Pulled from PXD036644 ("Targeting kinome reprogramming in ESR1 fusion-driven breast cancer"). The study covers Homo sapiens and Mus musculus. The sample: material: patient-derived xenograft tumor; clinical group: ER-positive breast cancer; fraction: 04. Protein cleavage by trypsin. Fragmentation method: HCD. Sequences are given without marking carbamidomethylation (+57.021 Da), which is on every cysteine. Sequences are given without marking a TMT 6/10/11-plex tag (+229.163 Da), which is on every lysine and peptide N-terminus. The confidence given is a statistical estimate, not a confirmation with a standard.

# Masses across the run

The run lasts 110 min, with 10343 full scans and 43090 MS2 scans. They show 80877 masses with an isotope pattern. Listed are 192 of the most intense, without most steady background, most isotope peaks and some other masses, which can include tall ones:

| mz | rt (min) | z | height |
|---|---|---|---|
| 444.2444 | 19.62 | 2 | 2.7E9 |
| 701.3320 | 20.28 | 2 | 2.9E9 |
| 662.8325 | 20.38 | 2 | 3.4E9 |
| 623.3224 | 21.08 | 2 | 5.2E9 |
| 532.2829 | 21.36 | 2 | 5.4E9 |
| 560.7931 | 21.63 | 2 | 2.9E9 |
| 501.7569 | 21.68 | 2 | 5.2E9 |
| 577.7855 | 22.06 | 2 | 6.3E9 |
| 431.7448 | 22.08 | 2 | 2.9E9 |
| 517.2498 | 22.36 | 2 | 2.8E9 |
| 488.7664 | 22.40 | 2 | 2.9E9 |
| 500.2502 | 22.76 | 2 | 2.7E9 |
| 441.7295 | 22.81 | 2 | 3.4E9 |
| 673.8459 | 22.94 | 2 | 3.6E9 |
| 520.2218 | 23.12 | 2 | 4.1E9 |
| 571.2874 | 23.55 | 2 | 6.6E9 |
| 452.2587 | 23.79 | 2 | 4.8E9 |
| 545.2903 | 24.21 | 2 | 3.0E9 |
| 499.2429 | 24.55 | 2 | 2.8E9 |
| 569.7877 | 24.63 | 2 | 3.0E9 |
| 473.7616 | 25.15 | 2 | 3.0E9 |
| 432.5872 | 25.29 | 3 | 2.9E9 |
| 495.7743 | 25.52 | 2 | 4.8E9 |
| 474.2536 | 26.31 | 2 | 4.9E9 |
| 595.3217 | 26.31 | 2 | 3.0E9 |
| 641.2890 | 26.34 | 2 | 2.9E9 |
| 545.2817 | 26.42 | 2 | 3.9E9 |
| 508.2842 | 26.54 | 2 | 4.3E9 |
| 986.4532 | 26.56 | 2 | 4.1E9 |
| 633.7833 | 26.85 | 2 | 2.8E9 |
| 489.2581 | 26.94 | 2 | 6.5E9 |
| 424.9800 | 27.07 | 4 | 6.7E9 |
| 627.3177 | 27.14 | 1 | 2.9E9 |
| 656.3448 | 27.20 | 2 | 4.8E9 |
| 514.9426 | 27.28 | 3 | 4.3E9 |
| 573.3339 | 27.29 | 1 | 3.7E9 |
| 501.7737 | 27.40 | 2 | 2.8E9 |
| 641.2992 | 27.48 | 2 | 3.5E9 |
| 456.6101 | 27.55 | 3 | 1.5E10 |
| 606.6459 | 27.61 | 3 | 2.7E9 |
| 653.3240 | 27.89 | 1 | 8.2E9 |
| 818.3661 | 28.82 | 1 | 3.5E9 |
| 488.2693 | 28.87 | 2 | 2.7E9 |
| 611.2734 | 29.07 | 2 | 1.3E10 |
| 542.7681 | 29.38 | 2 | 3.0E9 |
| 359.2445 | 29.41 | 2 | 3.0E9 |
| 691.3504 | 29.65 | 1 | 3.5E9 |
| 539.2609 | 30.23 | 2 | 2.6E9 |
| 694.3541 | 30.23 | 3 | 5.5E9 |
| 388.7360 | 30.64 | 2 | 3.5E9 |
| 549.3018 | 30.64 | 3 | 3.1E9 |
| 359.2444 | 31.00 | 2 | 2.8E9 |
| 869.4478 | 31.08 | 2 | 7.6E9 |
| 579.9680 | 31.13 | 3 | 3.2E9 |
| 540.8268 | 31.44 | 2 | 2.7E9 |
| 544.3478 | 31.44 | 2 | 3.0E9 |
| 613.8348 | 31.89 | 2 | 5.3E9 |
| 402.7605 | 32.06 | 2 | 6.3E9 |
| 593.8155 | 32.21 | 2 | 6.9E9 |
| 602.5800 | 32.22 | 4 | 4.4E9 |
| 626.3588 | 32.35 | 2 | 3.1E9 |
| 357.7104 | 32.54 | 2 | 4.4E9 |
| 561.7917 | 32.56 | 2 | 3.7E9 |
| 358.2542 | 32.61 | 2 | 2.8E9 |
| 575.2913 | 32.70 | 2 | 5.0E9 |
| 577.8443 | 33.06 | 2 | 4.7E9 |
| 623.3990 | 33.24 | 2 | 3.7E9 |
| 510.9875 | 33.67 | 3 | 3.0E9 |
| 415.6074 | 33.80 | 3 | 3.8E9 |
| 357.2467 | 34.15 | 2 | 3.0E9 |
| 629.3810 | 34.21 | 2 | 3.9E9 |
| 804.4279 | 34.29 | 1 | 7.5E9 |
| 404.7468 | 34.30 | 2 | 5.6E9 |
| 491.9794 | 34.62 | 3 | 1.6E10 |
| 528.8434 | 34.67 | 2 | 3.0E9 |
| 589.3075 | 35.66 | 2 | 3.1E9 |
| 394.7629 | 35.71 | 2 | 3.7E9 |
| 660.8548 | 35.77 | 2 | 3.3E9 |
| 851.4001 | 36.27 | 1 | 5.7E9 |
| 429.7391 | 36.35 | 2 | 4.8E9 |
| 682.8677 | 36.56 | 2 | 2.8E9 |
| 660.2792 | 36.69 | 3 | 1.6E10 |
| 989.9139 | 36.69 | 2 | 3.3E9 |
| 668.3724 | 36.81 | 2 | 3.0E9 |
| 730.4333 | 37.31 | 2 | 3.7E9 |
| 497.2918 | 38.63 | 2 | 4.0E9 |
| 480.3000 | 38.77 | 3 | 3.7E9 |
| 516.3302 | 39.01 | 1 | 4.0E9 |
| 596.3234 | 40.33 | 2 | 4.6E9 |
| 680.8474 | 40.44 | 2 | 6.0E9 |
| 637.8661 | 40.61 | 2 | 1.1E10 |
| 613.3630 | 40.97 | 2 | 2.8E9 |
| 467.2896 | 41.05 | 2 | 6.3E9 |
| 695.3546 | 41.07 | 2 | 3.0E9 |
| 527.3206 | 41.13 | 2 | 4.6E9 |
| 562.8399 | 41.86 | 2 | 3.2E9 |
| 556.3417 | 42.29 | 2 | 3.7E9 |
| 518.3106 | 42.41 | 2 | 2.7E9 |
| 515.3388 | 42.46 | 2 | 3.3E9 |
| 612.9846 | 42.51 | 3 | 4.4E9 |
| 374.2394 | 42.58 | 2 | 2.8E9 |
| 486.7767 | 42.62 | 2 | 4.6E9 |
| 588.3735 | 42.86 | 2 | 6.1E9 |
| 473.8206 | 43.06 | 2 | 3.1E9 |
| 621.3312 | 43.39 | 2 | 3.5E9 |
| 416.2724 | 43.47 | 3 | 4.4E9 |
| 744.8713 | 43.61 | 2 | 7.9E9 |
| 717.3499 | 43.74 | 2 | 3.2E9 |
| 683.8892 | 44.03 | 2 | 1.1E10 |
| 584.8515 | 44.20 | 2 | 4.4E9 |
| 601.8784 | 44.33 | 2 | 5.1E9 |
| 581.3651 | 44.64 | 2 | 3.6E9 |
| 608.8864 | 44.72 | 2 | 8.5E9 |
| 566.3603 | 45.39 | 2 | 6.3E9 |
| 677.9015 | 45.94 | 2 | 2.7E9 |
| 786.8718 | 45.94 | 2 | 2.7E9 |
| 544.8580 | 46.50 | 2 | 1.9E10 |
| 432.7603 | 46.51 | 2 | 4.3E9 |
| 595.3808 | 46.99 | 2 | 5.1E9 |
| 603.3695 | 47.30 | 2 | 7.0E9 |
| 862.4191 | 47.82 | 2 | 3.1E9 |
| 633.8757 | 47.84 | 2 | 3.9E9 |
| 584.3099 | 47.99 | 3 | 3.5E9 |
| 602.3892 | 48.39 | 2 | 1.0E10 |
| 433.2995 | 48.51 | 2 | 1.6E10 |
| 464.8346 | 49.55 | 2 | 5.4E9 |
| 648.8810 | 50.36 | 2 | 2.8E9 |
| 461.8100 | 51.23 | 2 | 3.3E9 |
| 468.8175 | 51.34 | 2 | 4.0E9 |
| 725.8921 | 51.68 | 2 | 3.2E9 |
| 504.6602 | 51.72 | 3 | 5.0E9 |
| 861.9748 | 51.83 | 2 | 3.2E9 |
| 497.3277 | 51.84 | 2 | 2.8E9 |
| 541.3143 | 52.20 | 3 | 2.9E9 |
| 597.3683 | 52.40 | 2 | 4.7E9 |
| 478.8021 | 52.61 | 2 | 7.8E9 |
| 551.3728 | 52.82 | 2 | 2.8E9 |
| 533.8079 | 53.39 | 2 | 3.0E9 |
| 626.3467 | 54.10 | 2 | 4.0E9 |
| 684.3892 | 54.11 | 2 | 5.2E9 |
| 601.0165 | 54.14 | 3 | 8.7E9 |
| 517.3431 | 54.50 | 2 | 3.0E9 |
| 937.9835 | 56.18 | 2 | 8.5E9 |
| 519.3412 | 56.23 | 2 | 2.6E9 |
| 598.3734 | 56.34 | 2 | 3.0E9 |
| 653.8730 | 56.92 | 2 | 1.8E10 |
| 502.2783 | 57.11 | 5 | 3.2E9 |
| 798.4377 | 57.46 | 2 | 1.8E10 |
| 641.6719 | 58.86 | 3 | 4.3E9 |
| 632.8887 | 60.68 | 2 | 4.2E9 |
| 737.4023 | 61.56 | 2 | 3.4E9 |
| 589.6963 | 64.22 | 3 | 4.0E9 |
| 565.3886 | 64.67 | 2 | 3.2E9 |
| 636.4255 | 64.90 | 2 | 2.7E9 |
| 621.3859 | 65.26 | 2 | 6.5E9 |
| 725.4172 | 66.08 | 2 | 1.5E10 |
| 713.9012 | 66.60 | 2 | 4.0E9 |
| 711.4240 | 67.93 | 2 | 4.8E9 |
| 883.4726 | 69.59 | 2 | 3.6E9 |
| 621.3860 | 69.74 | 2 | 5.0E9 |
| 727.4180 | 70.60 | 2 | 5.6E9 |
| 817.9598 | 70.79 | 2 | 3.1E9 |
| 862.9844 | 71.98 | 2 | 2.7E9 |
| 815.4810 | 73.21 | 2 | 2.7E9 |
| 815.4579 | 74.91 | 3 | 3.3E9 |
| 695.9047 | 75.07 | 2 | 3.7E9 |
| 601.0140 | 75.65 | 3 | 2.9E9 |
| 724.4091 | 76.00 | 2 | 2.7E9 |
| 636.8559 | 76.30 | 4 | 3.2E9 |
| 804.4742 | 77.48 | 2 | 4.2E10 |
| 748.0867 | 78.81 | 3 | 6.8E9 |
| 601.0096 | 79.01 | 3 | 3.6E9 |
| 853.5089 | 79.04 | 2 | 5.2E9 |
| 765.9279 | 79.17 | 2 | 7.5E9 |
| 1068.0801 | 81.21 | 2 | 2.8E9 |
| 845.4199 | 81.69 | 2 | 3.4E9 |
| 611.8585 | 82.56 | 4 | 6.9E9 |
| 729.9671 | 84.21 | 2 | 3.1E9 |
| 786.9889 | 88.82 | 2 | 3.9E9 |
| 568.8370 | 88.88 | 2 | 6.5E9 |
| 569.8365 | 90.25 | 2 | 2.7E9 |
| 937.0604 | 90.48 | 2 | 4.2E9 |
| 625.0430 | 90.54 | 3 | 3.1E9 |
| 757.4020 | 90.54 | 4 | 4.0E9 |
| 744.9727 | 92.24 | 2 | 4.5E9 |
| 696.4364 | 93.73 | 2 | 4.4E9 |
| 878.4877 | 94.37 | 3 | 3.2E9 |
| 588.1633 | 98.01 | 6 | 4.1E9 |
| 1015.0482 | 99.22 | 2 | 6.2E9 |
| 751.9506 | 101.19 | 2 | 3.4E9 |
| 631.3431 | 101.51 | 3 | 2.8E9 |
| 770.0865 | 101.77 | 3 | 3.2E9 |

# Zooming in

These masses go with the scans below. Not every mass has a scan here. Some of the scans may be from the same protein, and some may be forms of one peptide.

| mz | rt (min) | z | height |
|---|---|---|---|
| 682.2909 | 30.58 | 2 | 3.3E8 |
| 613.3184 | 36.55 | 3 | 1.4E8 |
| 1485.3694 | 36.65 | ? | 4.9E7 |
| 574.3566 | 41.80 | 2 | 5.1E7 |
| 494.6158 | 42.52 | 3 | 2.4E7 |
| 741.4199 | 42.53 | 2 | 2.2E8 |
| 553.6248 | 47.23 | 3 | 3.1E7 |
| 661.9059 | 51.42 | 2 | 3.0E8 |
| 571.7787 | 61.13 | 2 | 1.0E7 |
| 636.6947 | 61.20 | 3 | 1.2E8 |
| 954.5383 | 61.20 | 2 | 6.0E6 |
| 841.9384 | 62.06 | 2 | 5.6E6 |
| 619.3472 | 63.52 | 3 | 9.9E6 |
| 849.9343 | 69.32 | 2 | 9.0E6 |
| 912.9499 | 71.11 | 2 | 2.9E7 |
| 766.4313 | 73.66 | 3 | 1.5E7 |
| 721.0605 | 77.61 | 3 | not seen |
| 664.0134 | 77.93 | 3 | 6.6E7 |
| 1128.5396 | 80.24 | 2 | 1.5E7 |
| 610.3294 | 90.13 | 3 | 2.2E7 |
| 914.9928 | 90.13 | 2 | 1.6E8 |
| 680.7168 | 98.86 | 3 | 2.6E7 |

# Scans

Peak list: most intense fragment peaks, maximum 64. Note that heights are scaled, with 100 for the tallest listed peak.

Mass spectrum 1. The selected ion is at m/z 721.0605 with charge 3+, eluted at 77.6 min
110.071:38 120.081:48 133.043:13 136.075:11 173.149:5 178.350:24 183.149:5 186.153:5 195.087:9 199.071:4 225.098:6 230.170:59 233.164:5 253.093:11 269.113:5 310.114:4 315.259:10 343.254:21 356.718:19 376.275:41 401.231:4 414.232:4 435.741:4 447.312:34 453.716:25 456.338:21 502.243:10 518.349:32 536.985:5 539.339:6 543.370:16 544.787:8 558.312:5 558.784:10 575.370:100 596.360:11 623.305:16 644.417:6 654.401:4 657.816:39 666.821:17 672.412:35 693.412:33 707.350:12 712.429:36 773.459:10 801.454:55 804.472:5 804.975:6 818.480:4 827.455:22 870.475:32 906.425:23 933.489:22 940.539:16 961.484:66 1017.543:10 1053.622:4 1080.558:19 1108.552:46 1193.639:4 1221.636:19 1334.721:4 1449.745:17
Candidates:
* LLSEECFILDHGAAK, probability 0.99
Annotation: 110.071 Imm-H, 120.081 Imm-F, 133.043 Imm-C(cam), 195.087 int(HG), 225.098 int(DH-CO), 230.170 whole tag, 253.093 int(DH), 310.114 int(DHG), 315.259 a1, 343.254 b1, 356.718 y5 2+, 376.275 y1, 414.232 y6 2+, 447.312 y2, 456.338 b2, 518.349 y3, 543.370 b3, 575.370 y4, 644.417 a4, 654.401 b4-H2O, 672.412 b4, 712.429 y5, 773.459 a5, 801.454 b5, 827.455 y6, 933.489 a6, 940.539 y7, 961.484 b6, 1053.622 y8, 1080.558 a7, 1108.552 b7, 1193.639 a8, 1221.636 b8, 1334.721 b9, 1449.745 b10

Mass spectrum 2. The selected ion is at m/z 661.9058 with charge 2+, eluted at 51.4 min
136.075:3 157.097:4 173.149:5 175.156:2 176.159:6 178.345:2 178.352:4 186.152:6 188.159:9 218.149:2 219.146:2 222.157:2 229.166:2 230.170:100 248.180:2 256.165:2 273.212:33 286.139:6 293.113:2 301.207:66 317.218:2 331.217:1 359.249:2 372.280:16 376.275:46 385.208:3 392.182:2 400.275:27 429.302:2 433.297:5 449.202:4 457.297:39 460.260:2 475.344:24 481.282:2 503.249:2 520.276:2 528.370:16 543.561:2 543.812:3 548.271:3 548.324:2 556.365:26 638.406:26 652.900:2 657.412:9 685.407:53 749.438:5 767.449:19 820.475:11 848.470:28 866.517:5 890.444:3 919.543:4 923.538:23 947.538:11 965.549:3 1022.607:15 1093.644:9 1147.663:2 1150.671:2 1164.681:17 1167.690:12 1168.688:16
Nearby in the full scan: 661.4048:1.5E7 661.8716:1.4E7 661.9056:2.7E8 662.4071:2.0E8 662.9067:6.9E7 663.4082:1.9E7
Candidates:
* AVGVEYVK, probability 0.99
Annotation: 136.075 Imm-Y, 157.097 int(VG), 230.170 whole tag, 256.165 int(VGV), 273.212 a1, 286.139 int(GVE), 293.113 int(EY), 301.207 b1, 359.249 y1-NH3, 372.280 a2, 376.275 y1, 385.208 int(VGVE), 392.182 int(VEY), 400.275 b2, 429.302 a3, 449.202 int(GVEY), 457.297 b3, 475.344 y2, 528.370 a4, 556.365 b4, 638.406 y3, 652.900 p-H2O 2+, 657.412 a5, 685.407 b5, 749.438 y4-H2O, 767.449 y4, 820.475 a6, 848.470 b6, 866.517 y5, 919.543 a7, 923.538 y6, 947.538 b7, 1022.607 y7

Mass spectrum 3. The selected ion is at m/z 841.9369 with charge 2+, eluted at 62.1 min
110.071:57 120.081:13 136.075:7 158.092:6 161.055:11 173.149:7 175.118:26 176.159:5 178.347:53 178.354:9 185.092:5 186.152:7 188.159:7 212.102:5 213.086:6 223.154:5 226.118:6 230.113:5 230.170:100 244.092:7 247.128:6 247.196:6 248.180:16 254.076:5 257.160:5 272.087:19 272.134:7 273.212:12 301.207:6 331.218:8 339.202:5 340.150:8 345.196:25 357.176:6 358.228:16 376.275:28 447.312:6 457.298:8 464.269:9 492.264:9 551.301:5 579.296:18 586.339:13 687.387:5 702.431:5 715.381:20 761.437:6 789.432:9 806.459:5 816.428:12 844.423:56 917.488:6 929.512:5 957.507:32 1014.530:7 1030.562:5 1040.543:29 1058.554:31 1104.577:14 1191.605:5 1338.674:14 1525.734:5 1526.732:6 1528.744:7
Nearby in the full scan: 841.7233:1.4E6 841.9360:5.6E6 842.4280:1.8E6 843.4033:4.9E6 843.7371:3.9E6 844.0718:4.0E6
Candidates:
* DFSPLQTQTFNR, probability 0.99
Annotation: 120.081 Imm-F, 158.092 y1-NH3, 175.118 y1, 230.170 whole tag, 272.134 y2-NH3, 345.196 b1, 464.269 a2, 492.264 b2, 551.301 a3, 579.296 b3, 761.437 a5, 789.432 b5, 917.488 b6, 1104.577 y9, 1191.605 y10, 1338.674 y11

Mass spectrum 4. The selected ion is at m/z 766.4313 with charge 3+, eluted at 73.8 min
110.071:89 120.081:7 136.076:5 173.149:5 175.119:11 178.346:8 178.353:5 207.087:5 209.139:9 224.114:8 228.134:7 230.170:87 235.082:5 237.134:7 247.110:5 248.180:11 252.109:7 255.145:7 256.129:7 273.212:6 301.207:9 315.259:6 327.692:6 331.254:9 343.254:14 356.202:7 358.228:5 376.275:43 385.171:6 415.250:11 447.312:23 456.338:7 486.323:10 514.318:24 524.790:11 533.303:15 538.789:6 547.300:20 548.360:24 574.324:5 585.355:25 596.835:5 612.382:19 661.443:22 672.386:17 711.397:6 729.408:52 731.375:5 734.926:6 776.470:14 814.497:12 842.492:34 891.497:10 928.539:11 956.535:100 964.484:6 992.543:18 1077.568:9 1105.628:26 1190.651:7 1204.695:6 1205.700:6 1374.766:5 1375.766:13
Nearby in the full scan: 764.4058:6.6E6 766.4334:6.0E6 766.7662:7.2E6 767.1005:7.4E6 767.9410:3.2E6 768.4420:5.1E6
Candidates:
* AGGVASGLNHVLTN[Deamidated]DLTAK, probability 0.99
Annotation: 110.071 Imm-H, 209.139 int(HV-CO), 224.114 int(NH-CO), 228.134 int(LN), 230.170 whole tag, 237.134 int(HV), 252.109 int(NH), 273.212 a1, 301.207 b1, 358.228 b2, 376.275 y1, 415.250 b3, 447.312 y2, 486.323 a4, 514.318 b4, 538.789 b10-NH3 2+, 547.300 b10 2+, 548.360 y3, 585.355 b5, 596.835 b11 2+, 661.443 y4, 672.386 b6, 711.397 b7-H2O, 729.408 b7, 776.470 y5, 814.497 a8, 842.492 b8, 891.497 y6, 928.539 a9, 956.535 b9, 992.543 y7, 1105.628 y8, 1204.695 y9, 1205.700 y9 isotope

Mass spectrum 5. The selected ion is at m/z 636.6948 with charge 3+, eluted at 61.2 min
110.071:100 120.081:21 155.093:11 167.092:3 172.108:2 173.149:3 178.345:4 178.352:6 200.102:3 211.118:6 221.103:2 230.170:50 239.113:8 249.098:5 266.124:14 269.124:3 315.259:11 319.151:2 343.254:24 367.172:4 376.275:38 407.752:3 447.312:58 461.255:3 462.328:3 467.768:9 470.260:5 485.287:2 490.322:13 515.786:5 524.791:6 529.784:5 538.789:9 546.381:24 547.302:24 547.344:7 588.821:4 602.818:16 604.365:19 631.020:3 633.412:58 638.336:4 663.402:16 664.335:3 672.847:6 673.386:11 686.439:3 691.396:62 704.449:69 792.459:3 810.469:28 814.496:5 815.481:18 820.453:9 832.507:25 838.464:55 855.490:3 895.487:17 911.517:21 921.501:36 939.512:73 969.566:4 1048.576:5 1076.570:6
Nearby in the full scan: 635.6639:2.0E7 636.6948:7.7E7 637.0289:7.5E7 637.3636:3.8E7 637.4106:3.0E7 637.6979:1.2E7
Candidates:
* LFGGSFTHQASVAK, probability 0.99
Annotation: 110.071 Imm-H, 120.081 Imm-F, 172.108 int(QA-CO), 200.102 int(QA), 211.118 int(TH-CO), 221.103 int(TH-H2O), 230.170 whole tag, 239.113 int(TH), 266.124 int(HQ), 315.259 a1, 343.254 b1, 367.172 int(THQ), 376.275 y1, 407.752 y6-H2O 2+, 447.312 y2, 462.328 a2, 485.287 y7 2+, 490.322 b2, 529.784 b8-H2O 2+, 538.789 b8 2+, 546.381 y3, 547.344 b3, 602.818 b9 2+, 604.365 b4, 631.020 p-NH3 3+, 633.412 y4, 638.336 b10 2+, 663.402 a5, 672.847 b11-H2O 2+, 673.386 b5-H2O, 686.439 y5-H2O, 691.396 b5, 704.449 y5, 810.469 a6, 814.496 y6-H2O, 815.481 y6-NH3, 820.453 b6-H2O, 832.507 y6, 838.464 b6, 911.517 a7, 921.501 b7-H2O, 939.512 b7, 969.566 y7, 1048.576 a8, 1076.570 b8

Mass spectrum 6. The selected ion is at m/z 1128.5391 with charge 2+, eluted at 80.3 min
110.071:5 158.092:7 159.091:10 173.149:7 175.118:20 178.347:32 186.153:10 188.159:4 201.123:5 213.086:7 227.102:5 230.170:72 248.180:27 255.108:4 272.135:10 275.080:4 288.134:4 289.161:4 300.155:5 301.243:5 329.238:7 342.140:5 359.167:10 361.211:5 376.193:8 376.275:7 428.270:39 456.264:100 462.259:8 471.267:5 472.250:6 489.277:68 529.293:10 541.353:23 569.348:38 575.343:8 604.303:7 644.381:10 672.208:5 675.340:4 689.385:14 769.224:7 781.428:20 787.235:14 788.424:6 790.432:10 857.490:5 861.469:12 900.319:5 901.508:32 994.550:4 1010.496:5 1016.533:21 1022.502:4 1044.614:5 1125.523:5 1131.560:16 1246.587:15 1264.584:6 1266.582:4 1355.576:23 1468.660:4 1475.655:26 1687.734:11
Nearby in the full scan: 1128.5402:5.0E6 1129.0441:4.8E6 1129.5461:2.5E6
Candidates:
* PELPDGGDDDDIIADISNR, probability 0.99
Annotation: 158.092 y1-NH3, 175.118 y1, 201.123 int(IS), 213.086 int(PD), 230.170 whole tag, 272.135 y2-NH3, 289.161 y2, 300.155 int(IAD), 359.167 y3-NH3, 376.193 y3, 428.270 a2, 456.264 b2, 471.267 y4-H2O, 472.250 y4-NH3, 489.277 y4, 541.353 a3, 569.348 b3, 604.303 y5, 675.340 y6, 781.428 b5, 788.424 y7, 901.508 y8, 1010.496 b8, 1016.533 y9, 1125.523 b9, 1131.560 y10, 1246.587 y11, 1355.576 b11, 1468.660 b12, 1475.655 y14, 1687.734 y16

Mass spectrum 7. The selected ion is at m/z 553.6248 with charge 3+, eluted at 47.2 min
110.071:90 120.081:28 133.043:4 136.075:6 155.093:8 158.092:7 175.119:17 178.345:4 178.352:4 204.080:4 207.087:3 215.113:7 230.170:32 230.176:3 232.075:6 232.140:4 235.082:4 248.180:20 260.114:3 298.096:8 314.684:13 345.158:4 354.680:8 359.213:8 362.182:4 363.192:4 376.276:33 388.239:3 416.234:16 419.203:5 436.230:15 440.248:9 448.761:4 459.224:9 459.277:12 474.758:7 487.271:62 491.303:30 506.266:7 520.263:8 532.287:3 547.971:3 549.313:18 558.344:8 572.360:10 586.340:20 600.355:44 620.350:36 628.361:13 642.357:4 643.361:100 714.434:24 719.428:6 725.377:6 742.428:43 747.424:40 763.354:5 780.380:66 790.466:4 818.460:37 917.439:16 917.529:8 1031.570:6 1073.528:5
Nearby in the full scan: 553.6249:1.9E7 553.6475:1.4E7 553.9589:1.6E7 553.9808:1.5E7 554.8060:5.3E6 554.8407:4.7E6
Candidates:
* GEAVGVHCALGFGR, probability 0.99
Annotation: 110.071 Imm-H, 120.081 Imm-F, 133.043 Imm-C(cam), 158.092 y1-NH3, 175.119 y1, 204.080 int(CA-CO), 215.113 y2-NH3, 230.170 whole tag, 232.075 int(CA), 232.140 y2, 298.096 int(HC), 345.158 int(CAL), 362.182 y3-NH3, 388.239 a2, 416.234 b2, 419.203 y4-NH3, 436.230 y4, 440.248 b7 2+, 459.224 y8 2+, 459.277 a3, 487.271 b3, 520.263 b8 2+, 532.287 y5-NH3, 549.313 y5, 558.344 a4, 586.340 b4, 620.350 y6, 643.361 b5, 714.434 a6, 742.428 b6, 763.354 y7-NH3, 780.380 y7, 917.439 y8, 1073.528 y10
Likely interfering peptide: EQLFAVNHDK/3 at m/z 553.65, with 376.276 y1, 491.303 y2, 600.355 b3, 628.361 y3, 747.424 b4, 818.460 b5, 917.529 b6, 1031.570 b7

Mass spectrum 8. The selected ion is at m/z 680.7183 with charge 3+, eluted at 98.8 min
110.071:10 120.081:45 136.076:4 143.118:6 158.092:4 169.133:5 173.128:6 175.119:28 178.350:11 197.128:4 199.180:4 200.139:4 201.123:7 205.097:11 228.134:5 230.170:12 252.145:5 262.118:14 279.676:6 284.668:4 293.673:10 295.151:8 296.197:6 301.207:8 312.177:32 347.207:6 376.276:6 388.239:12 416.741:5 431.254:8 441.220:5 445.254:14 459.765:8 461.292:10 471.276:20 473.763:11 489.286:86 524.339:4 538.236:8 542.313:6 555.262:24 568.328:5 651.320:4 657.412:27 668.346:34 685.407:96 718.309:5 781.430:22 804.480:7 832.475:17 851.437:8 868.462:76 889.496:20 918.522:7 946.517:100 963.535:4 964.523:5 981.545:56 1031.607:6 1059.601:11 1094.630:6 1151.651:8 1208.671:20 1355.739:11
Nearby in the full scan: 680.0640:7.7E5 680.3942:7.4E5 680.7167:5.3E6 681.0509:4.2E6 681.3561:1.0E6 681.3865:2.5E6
Candidates:
* ASTPVFGGILSLINEHR, probability 0.99
Annotation: 110.071 Imm-H, 120.081 Imm-F, 158.092 y1-NH3, 169.133 int(PV-CO), 173.128 int(LS-CO), 175.119 y1, 197.128 int(PV), 200.139 int(IN-CO), 201.123 int(LS), 205.097 int(FG), 228.134 int(IN), 230.170 whole tag, 262.118 int(FGG), 295.151 y2-NH3, 301.207 b1, 312.177 y2, 388.239 b2, 441.220 y3, 461.292 a3, 471.276 b3-H2O, 489.286 b3, 538.236 y4-NH3, 555.262 y4, 568.328 b4-H2O, 651.320 y5-NH3, 657.412 a5, 668.346 y5, 685.407 b5, 781.430 y6, 804.480 a6, 832.475 b6, 851.437 y7-NH3, 868.462 y7, 889.496 b7, 918.522 a8, 946.517 b8, 963.535 y8-H2O, 964.523 y8-NH3, 981.545 y8, 1031.607 a9, 1059.601 b9, 1094.630 y9, 1151.651 y10, 1208.671 y11, 1355.739 y12

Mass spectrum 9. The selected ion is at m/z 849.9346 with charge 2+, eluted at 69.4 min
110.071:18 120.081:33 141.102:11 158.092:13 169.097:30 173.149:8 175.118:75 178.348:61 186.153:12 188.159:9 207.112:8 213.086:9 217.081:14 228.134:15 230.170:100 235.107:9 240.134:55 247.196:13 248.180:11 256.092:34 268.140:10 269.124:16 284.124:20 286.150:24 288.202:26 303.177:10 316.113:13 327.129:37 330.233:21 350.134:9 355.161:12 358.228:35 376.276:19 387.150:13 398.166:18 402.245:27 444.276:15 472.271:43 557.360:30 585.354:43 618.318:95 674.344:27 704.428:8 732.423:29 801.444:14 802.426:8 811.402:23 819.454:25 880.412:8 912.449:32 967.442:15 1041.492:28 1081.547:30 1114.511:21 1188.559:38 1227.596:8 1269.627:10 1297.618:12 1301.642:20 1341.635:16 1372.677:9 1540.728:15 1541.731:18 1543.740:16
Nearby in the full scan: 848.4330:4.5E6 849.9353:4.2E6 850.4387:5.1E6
Candidates:
* QNLFSFDSEVQR, probability 0.99
Annotation: 120.081 Imm-F, 158.092 y1-NH3, 175.118 y1, 207.112 int(FS-CO), 217.081 int(SE), 228.134 int(NL), 230.170 whole tag, 235.107 int(FS), 286.150 y2-NH3, 303.177 y2, 330.233 a1, 350.134 int(SFD), 358.228 b1, 402.245 y3, 444.276 a2, 472.271 b2, 557.360 a3, 585.354 b3, 618.318 y5, 704.428 a4, 732.423 b4, 801.444 b5-H2O, 802.426 b5-NH3, 819.454 b5, 880.412 y7, 967.442 y8, 1081.547 b7, 1114.511 y9, 1227.596 y10, 1269.627 a9, 1297.618 b9, 1341.635 y11

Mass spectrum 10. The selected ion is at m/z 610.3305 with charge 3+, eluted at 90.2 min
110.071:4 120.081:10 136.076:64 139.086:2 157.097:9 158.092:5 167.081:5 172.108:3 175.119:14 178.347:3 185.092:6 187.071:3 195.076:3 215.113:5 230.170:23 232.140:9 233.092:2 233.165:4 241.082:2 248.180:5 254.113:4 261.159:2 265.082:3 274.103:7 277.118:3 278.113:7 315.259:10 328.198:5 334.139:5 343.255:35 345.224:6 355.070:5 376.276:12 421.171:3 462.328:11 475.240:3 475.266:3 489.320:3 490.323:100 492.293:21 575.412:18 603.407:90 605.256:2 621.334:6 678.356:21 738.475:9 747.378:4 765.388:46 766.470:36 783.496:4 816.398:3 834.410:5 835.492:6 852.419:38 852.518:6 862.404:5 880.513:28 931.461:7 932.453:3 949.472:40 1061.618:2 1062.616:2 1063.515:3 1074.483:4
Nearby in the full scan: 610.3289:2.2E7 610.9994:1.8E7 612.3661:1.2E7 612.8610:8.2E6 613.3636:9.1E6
Candidates:
* LFIYNPSSGEFLGR, probability 0.99
Annotation: 120.081 Imm-F, 136.076 Imm-Y, 157.097 int(PS-CO), 158.092 y1-NH3, 167.081 int(PS-H2O), 175.119 y1, 185.092 int(PS), 187.071 int(GE), 215.113 y2-NH3, 230.170 whole tag, 232.140 y2, 233.165 int(FI-CO), 261.159 int(FI), 274.103 int(SGE), 277.118 int(EF), 278.113 int(YN), 315.259 a1, 328.198 y3-NH3, 334.139 int(GEF), 343.255 b1, 345.224 y3, 421.171 int(SGEF), 462.328 a2, 475.240 y9 2+, 475.266 y4-NH3, 490.323 b2, 492.293 y4, 575.412 a3, 603.407 b3, 605.256 int(PSSGEF), 621.334 y5, 678.356 y6, 738.475 a4, 747.378 y7-H2O, 765.388 y7, 766.470 b4, 834.410 y8-H2O, 852.419 y8, 852.518 a5, 880.513 b5, 931.461 y9-H2O, 932.453 y9-NH3, 949.472 y9, 1063.515 y10

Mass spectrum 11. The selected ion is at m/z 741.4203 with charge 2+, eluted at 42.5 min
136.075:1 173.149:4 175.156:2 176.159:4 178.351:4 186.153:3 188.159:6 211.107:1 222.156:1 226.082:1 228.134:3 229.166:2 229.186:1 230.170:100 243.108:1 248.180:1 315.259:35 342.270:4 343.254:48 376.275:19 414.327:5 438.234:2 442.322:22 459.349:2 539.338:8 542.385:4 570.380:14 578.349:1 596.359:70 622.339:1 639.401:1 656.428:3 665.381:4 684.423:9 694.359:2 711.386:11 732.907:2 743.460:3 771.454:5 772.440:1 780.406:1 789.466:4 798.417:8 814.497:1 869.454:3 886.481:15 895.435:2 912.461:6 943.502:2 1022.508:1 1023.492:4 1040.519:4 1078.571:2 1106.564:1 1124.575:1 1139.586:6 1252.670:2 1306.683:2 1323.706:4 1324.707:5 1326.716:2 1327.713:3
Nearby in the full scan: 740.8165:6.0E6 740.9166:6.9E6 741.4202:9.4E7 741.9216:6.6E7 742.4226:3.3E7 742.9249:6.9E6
Candidates:
* IVQNSN[Deamidated]GYK, probability 0.99
Annotation: 136.075 Imm-Y, 228.134 int(VQ), 230.170 whole tag, 243.108 int(QN), 315.259 a1, 343.254 b1, 376.275 y1, 414.327 a2, 442.322 b2, 539.338 y2, 542.385 a3, 570.380 b3, 578.349 y3-H2O, 596.359 y3, 656.428 a4, 684.423 b4, 694.359 y4-NH3, 711.386 y4, 732.907 p-NH3 2+, 743.460 a5, 771.454 b5, 780.406 y5-H2O, 798.417 y5, 869.454 b6-NH3, 886.481 b6, 895.435 y6-NH3, 912.461 y6, 943.502 b7, 1022.508 y7-H2O, 1023.492 y7-NH3, 1040.519 y7, 1078.571 a8, 1106.564 b8, 1139.586 y8

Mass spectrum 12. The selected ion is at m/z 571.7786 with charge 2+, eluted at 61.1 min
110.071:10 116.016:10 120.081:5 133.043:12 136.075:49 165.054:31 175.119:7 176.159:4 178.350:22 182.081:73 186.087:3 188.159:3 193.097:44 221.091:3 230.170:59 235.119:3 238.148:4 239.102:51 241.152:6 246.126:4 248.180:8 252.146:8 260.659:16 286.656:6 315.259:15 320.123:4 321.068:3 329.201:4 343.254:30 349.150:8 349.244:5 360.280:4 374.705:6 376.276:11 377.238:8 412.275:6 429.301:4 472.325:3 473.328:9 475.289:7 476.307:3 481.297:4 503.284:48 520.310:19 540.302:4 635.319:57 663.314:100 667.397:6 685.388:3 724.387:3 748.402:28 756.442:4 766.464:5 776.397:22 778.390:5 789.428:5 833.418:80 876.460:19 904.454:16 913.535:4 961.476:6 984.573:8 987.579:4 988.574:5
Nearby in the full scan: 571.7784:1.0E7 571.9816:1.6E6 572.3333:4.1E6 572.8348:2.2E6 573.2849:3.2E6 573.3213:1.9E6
Candidates:
* ICCIGAGY, probability 0.99
Annotation: 133.043 Imm-C(cam), 136.075 Imm-Y, 182.081 y1, 186.087 int(GAG), 221.091 y2-H2O, 230.170 whole tag, 239.102 y2, 315.259 a1, 321.068 int(CC), 343.254 b1, 349.150 y4-H2O, 475.289 a2, 503.284 b2, 635.319 a3, 663.314 b3, 748.402 a4, 776.397 b4, 833.418 b5, 876.460 a6, 904.454 b6, 961.476 b7

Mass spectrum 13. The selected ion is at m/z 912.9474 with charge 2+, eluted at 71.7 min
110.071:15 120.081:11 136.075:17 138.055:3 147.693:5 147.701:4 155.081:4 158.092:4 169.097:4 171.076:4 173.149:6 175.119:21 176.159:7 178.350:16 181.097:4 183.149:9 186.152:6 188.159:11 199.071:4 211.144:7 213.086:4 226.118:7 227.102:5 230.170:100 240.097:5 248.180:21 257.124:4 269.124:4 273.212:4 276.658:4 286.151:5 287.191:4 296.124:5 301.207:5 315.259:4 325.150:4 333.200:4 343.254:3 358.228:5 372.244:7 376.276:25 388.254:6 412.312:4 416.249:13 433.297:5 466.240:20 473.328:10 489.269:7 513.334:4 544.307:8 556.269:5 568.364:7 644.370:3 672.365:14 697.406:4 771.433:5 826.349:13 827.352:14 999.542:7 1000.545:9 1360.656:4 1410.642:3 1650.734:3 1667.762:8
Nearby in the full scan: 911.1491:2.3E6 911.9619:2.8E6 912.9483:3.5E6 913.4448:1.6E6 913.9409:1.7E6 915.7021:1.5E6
Candidates:
* WQQVIDMNDYQR, probability 0.99
Annotation: 136.075 Imm-Y, 158.092 y1-NH3, 175.119 y1, 230.170 whole tag, 286.151 y2-NH3, 388.254 a1, 416.249 b1, 466.240 y3, 544.307 b2, 644.370 a3, 672.365 b3, 771.433 b4, 826.349 y6, 827.352 y6 isotope, 999.542 b6, 1000.545 b6 isotope

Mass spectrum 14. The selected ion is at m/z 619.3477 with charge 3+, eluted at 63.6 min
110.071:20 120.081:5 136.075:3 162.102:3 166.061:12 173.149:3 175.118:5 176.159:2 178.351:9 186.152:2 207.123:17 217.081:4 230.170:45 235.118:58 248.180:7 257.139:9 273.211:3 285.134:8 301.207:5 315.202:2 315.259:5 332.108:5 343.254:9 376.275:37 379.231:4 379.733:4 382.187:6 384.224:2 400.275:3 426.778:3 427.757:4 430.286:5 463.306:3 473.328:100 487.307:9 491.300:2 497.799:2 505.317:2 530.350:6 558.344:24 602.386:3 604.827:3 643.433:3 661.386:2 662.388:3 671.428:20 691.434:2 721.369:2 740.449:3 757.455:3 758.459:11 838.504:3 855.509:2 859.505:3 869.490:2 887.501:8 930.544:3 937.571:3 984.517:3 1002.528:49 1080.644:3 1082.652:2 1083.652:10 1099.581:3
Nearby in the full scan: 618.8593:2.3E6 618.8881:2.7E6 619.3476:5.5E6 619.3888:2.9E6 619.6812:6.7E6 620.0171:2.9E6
Candidates:
* LSGALSEDPHFPK, probability 0.99
Annotation: 110.071 Imm-H, 120.081 Imm-F, 207.123 int(PH-CO), 217.081 int(SE), 230.170 whole tag, 235.118 int(PH), 257.139 int(HF-CO), 285.134 int(HF), 315.259 a1, 332.108 int(SED), 343.254 b1, 376.275 y1, 379.231 y4 2+, 382.187 int(PHF), 427.757 y5 2+, 430.286 b2, 473.328 y2, 487.307 b3, 530.350 a4, 558.344 b4, 602.386 y3-H2O, 643.433 a5, 671.428 b5, 740.449 b6-H2O, 757.455 y4, 758.459 b6, 859.505 a7, 869.490 b7-H2O, 887.501 b7, 984.517 b8-H2O, 1002.528 b8, 1099.581 b9

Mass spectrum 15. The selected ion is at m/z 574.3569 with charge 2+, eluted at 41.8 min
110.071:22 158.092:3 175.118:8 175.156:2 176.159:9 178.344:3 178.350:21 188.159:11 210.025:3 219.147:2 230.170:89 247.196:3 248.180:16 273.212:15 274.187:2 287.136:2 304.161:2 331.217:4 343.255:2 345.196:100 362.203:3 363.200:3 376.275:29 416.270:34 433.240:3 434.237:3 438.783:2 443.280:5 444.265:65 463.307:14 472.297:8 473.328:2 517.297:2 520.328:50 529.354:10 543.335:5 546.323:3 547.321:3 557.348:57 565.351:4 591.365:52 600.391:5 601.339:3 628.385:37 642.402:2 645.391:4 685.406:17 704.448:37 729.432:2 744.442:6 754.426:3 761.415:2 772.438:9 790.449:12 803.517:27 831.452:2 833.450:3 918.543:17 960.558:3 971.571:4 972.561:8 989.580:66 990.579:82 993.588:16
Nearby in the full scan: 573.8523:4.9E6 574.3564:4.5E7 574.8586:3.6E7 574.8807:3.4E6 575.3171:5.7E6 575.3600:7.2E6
Candidates:
* DVLAGSK, probability 0.99
Annotation: 230.170 whole tag, 345.196 b1, 376.275 y1, 416.270 a2, 444.265 b2, 463.307 y2, 520.328 y3, 529.354 a3, 557.348 b3, 565.351 p-H2O 2+, 591.365 y4, 600.391 a4, 628.385 b4, 685.406 b5, 704.448 y5, 744.442 a6, 754.426 b6-H2O, 772.438 b6, 803.517 y6

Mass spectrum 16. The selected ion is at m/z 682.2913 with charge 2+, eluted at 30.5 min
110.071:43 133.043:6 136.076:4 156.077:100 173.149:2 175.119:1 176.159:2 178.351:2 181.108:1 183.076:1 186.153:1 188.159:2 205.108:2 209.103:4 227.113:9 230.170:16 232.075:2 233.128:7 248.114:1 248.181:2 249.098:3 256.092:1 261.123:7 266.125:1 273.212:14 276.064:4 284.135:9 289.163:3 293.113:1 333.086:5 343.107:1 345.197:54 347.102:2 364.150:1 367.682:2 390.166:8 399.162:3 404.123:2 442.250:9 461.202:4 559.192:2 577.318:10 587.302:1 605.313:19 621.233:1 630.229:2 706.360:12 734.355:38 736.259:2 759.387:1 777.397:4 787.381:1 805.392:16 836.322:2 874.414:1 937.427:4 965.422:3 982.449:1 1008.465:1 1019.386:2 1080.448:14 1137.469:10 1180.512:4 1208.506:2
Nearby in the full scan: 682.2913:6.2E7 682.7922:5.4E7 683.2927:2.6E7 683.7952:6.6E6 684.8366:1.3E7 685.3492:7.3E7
Candidates:
* DPYEACDGAH, probability 0.99
Annotation: 110.071 Imm-H, 133.043 Imm-C(cam), 136.076 Imm-Y, 156.077 y1, 209.103 y2-H2O, 227.113 y2, 230.170 whole tag, 232.075 int(AC), 233.128 int(PY-CO), 261.123 int(PY), 266.125 y3-H2O, 276.064 int(CD), 284.135 y3, 293.113 int(YE), 333.086 int(CDG), 345.197 b1, 347.102 int(ACD), 364.150 int(YEA), 390.166 int(PYE), 399.162 y4, 404.123 int(ACDG), 442.250 b2, 461.202 int(PYEA), 559.192 y5, 577.318 a3, 587.302 b3-H2O, 605.313 b3, 621.233 int(PYEAC), 630.229 y6, 706.360 a4, 734.355 b4, 736.259 int(PYEACD), 777.397 a5, 787.381 b5-H2O, 805.392 b5, 937.427 a6, 965.422 b6, 1019.386 y9, 1080.448 b7, 1137.469 b8, 1180.512 a9, 1208.506 b9

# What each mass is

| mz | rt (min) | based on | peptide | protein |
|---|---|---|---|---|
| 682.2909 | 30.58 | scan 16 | DPYEACDGAH | UGDH |
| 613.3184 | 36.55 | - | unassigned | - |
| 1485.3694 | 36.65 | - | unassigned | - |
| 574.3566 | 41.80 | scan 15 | DVLAGSK | CHDH |
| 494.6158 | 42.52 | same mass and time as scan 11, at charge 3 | IVQNSN[Deamidated]GYK | UGDH |
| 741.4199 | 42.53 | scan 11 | IVQNSN[Deamidated]GYK | UGDH |
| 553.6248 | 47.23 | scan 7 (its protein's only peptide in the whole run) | GEAVGVHCALGFGR | DUSP23 (rests on one peptide) |
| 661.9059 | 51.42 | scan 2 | AVGVEYVK | CHDH |
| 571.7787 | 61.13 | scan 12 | ICCIGAGY | UGDH |
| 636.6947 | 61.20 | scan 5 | LFGGSFTHQASVAK | Tpp1 |
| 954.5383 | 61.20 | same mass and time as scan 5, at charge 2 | LFGGSFTHQASVAK | Tpp1 |
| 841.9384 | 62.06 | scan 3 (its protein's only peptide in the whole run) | DFSPLQTQTFNR | ARHGAP11A (rests on one peptide) |
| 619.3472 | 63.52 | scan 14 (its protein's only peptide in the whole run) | LSGALSEDPHFPK | Qsox1 (rests on one peptide) |
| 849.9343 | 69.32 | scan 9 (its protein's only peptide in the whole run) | QNLFSFDSEVQR | Dock11 (rests on one peptide) |
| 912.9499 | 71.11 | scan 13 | WQQVIDMNDYQR | UGDH |
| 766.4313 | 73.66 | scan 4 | AGGVASGLNHVLTN[Deamidated]DLTAK | SCIN |
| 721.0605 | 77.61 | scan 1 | LLSEECFILDHGAAK | SCIN |
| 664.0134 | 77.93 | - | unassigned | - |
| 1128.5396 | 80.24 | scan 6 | PELPDGGDDDDIIADISNR | SCIN |
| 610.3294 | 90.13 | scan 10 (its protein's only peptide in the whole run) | LFIYNPSSGEFLGR | Atp1b3 (rests on one peptide) |
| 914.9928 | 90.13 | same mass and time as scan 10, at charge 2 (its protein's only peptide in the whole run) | LFIYNPSSGEFLGR | Atp1b3 (rests on one peptide) |
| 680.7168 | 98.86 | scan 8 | ASTPVFGGILSLINEHR | Tpp1 |

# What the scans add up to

- Scans 1, 4 and 6: 3 peptides of Scinderin (SCIN, Q9Y6U3, Homo sapiens). These scans cover residues 119-137, 228-246 and 277-291 of its 715 residues.
- Scans 2 and 15: 2 peptides of Choline dehydrogenase, mitochondrial (CHDH, Q8NE62, Homo sapiens). These scans cover residues 76-82 and 272-279 of its 594 residues.
- Scans 5 and 8: 2 peptides of Tripeptidyl-peptidase 1 (Tpp1, O89023, Mus musculus). These scans cover residues 245-258 and 475-491 of its 562 residues.
- Scans 11, 12, 13 and 16: 4 peptides of UDP-glucose 6-dehydrogenase (UGDH, O60701, Homo sapiens). These scans cover residues 7-14, 116-124, 300-311 and 400-409 of its 494 residues.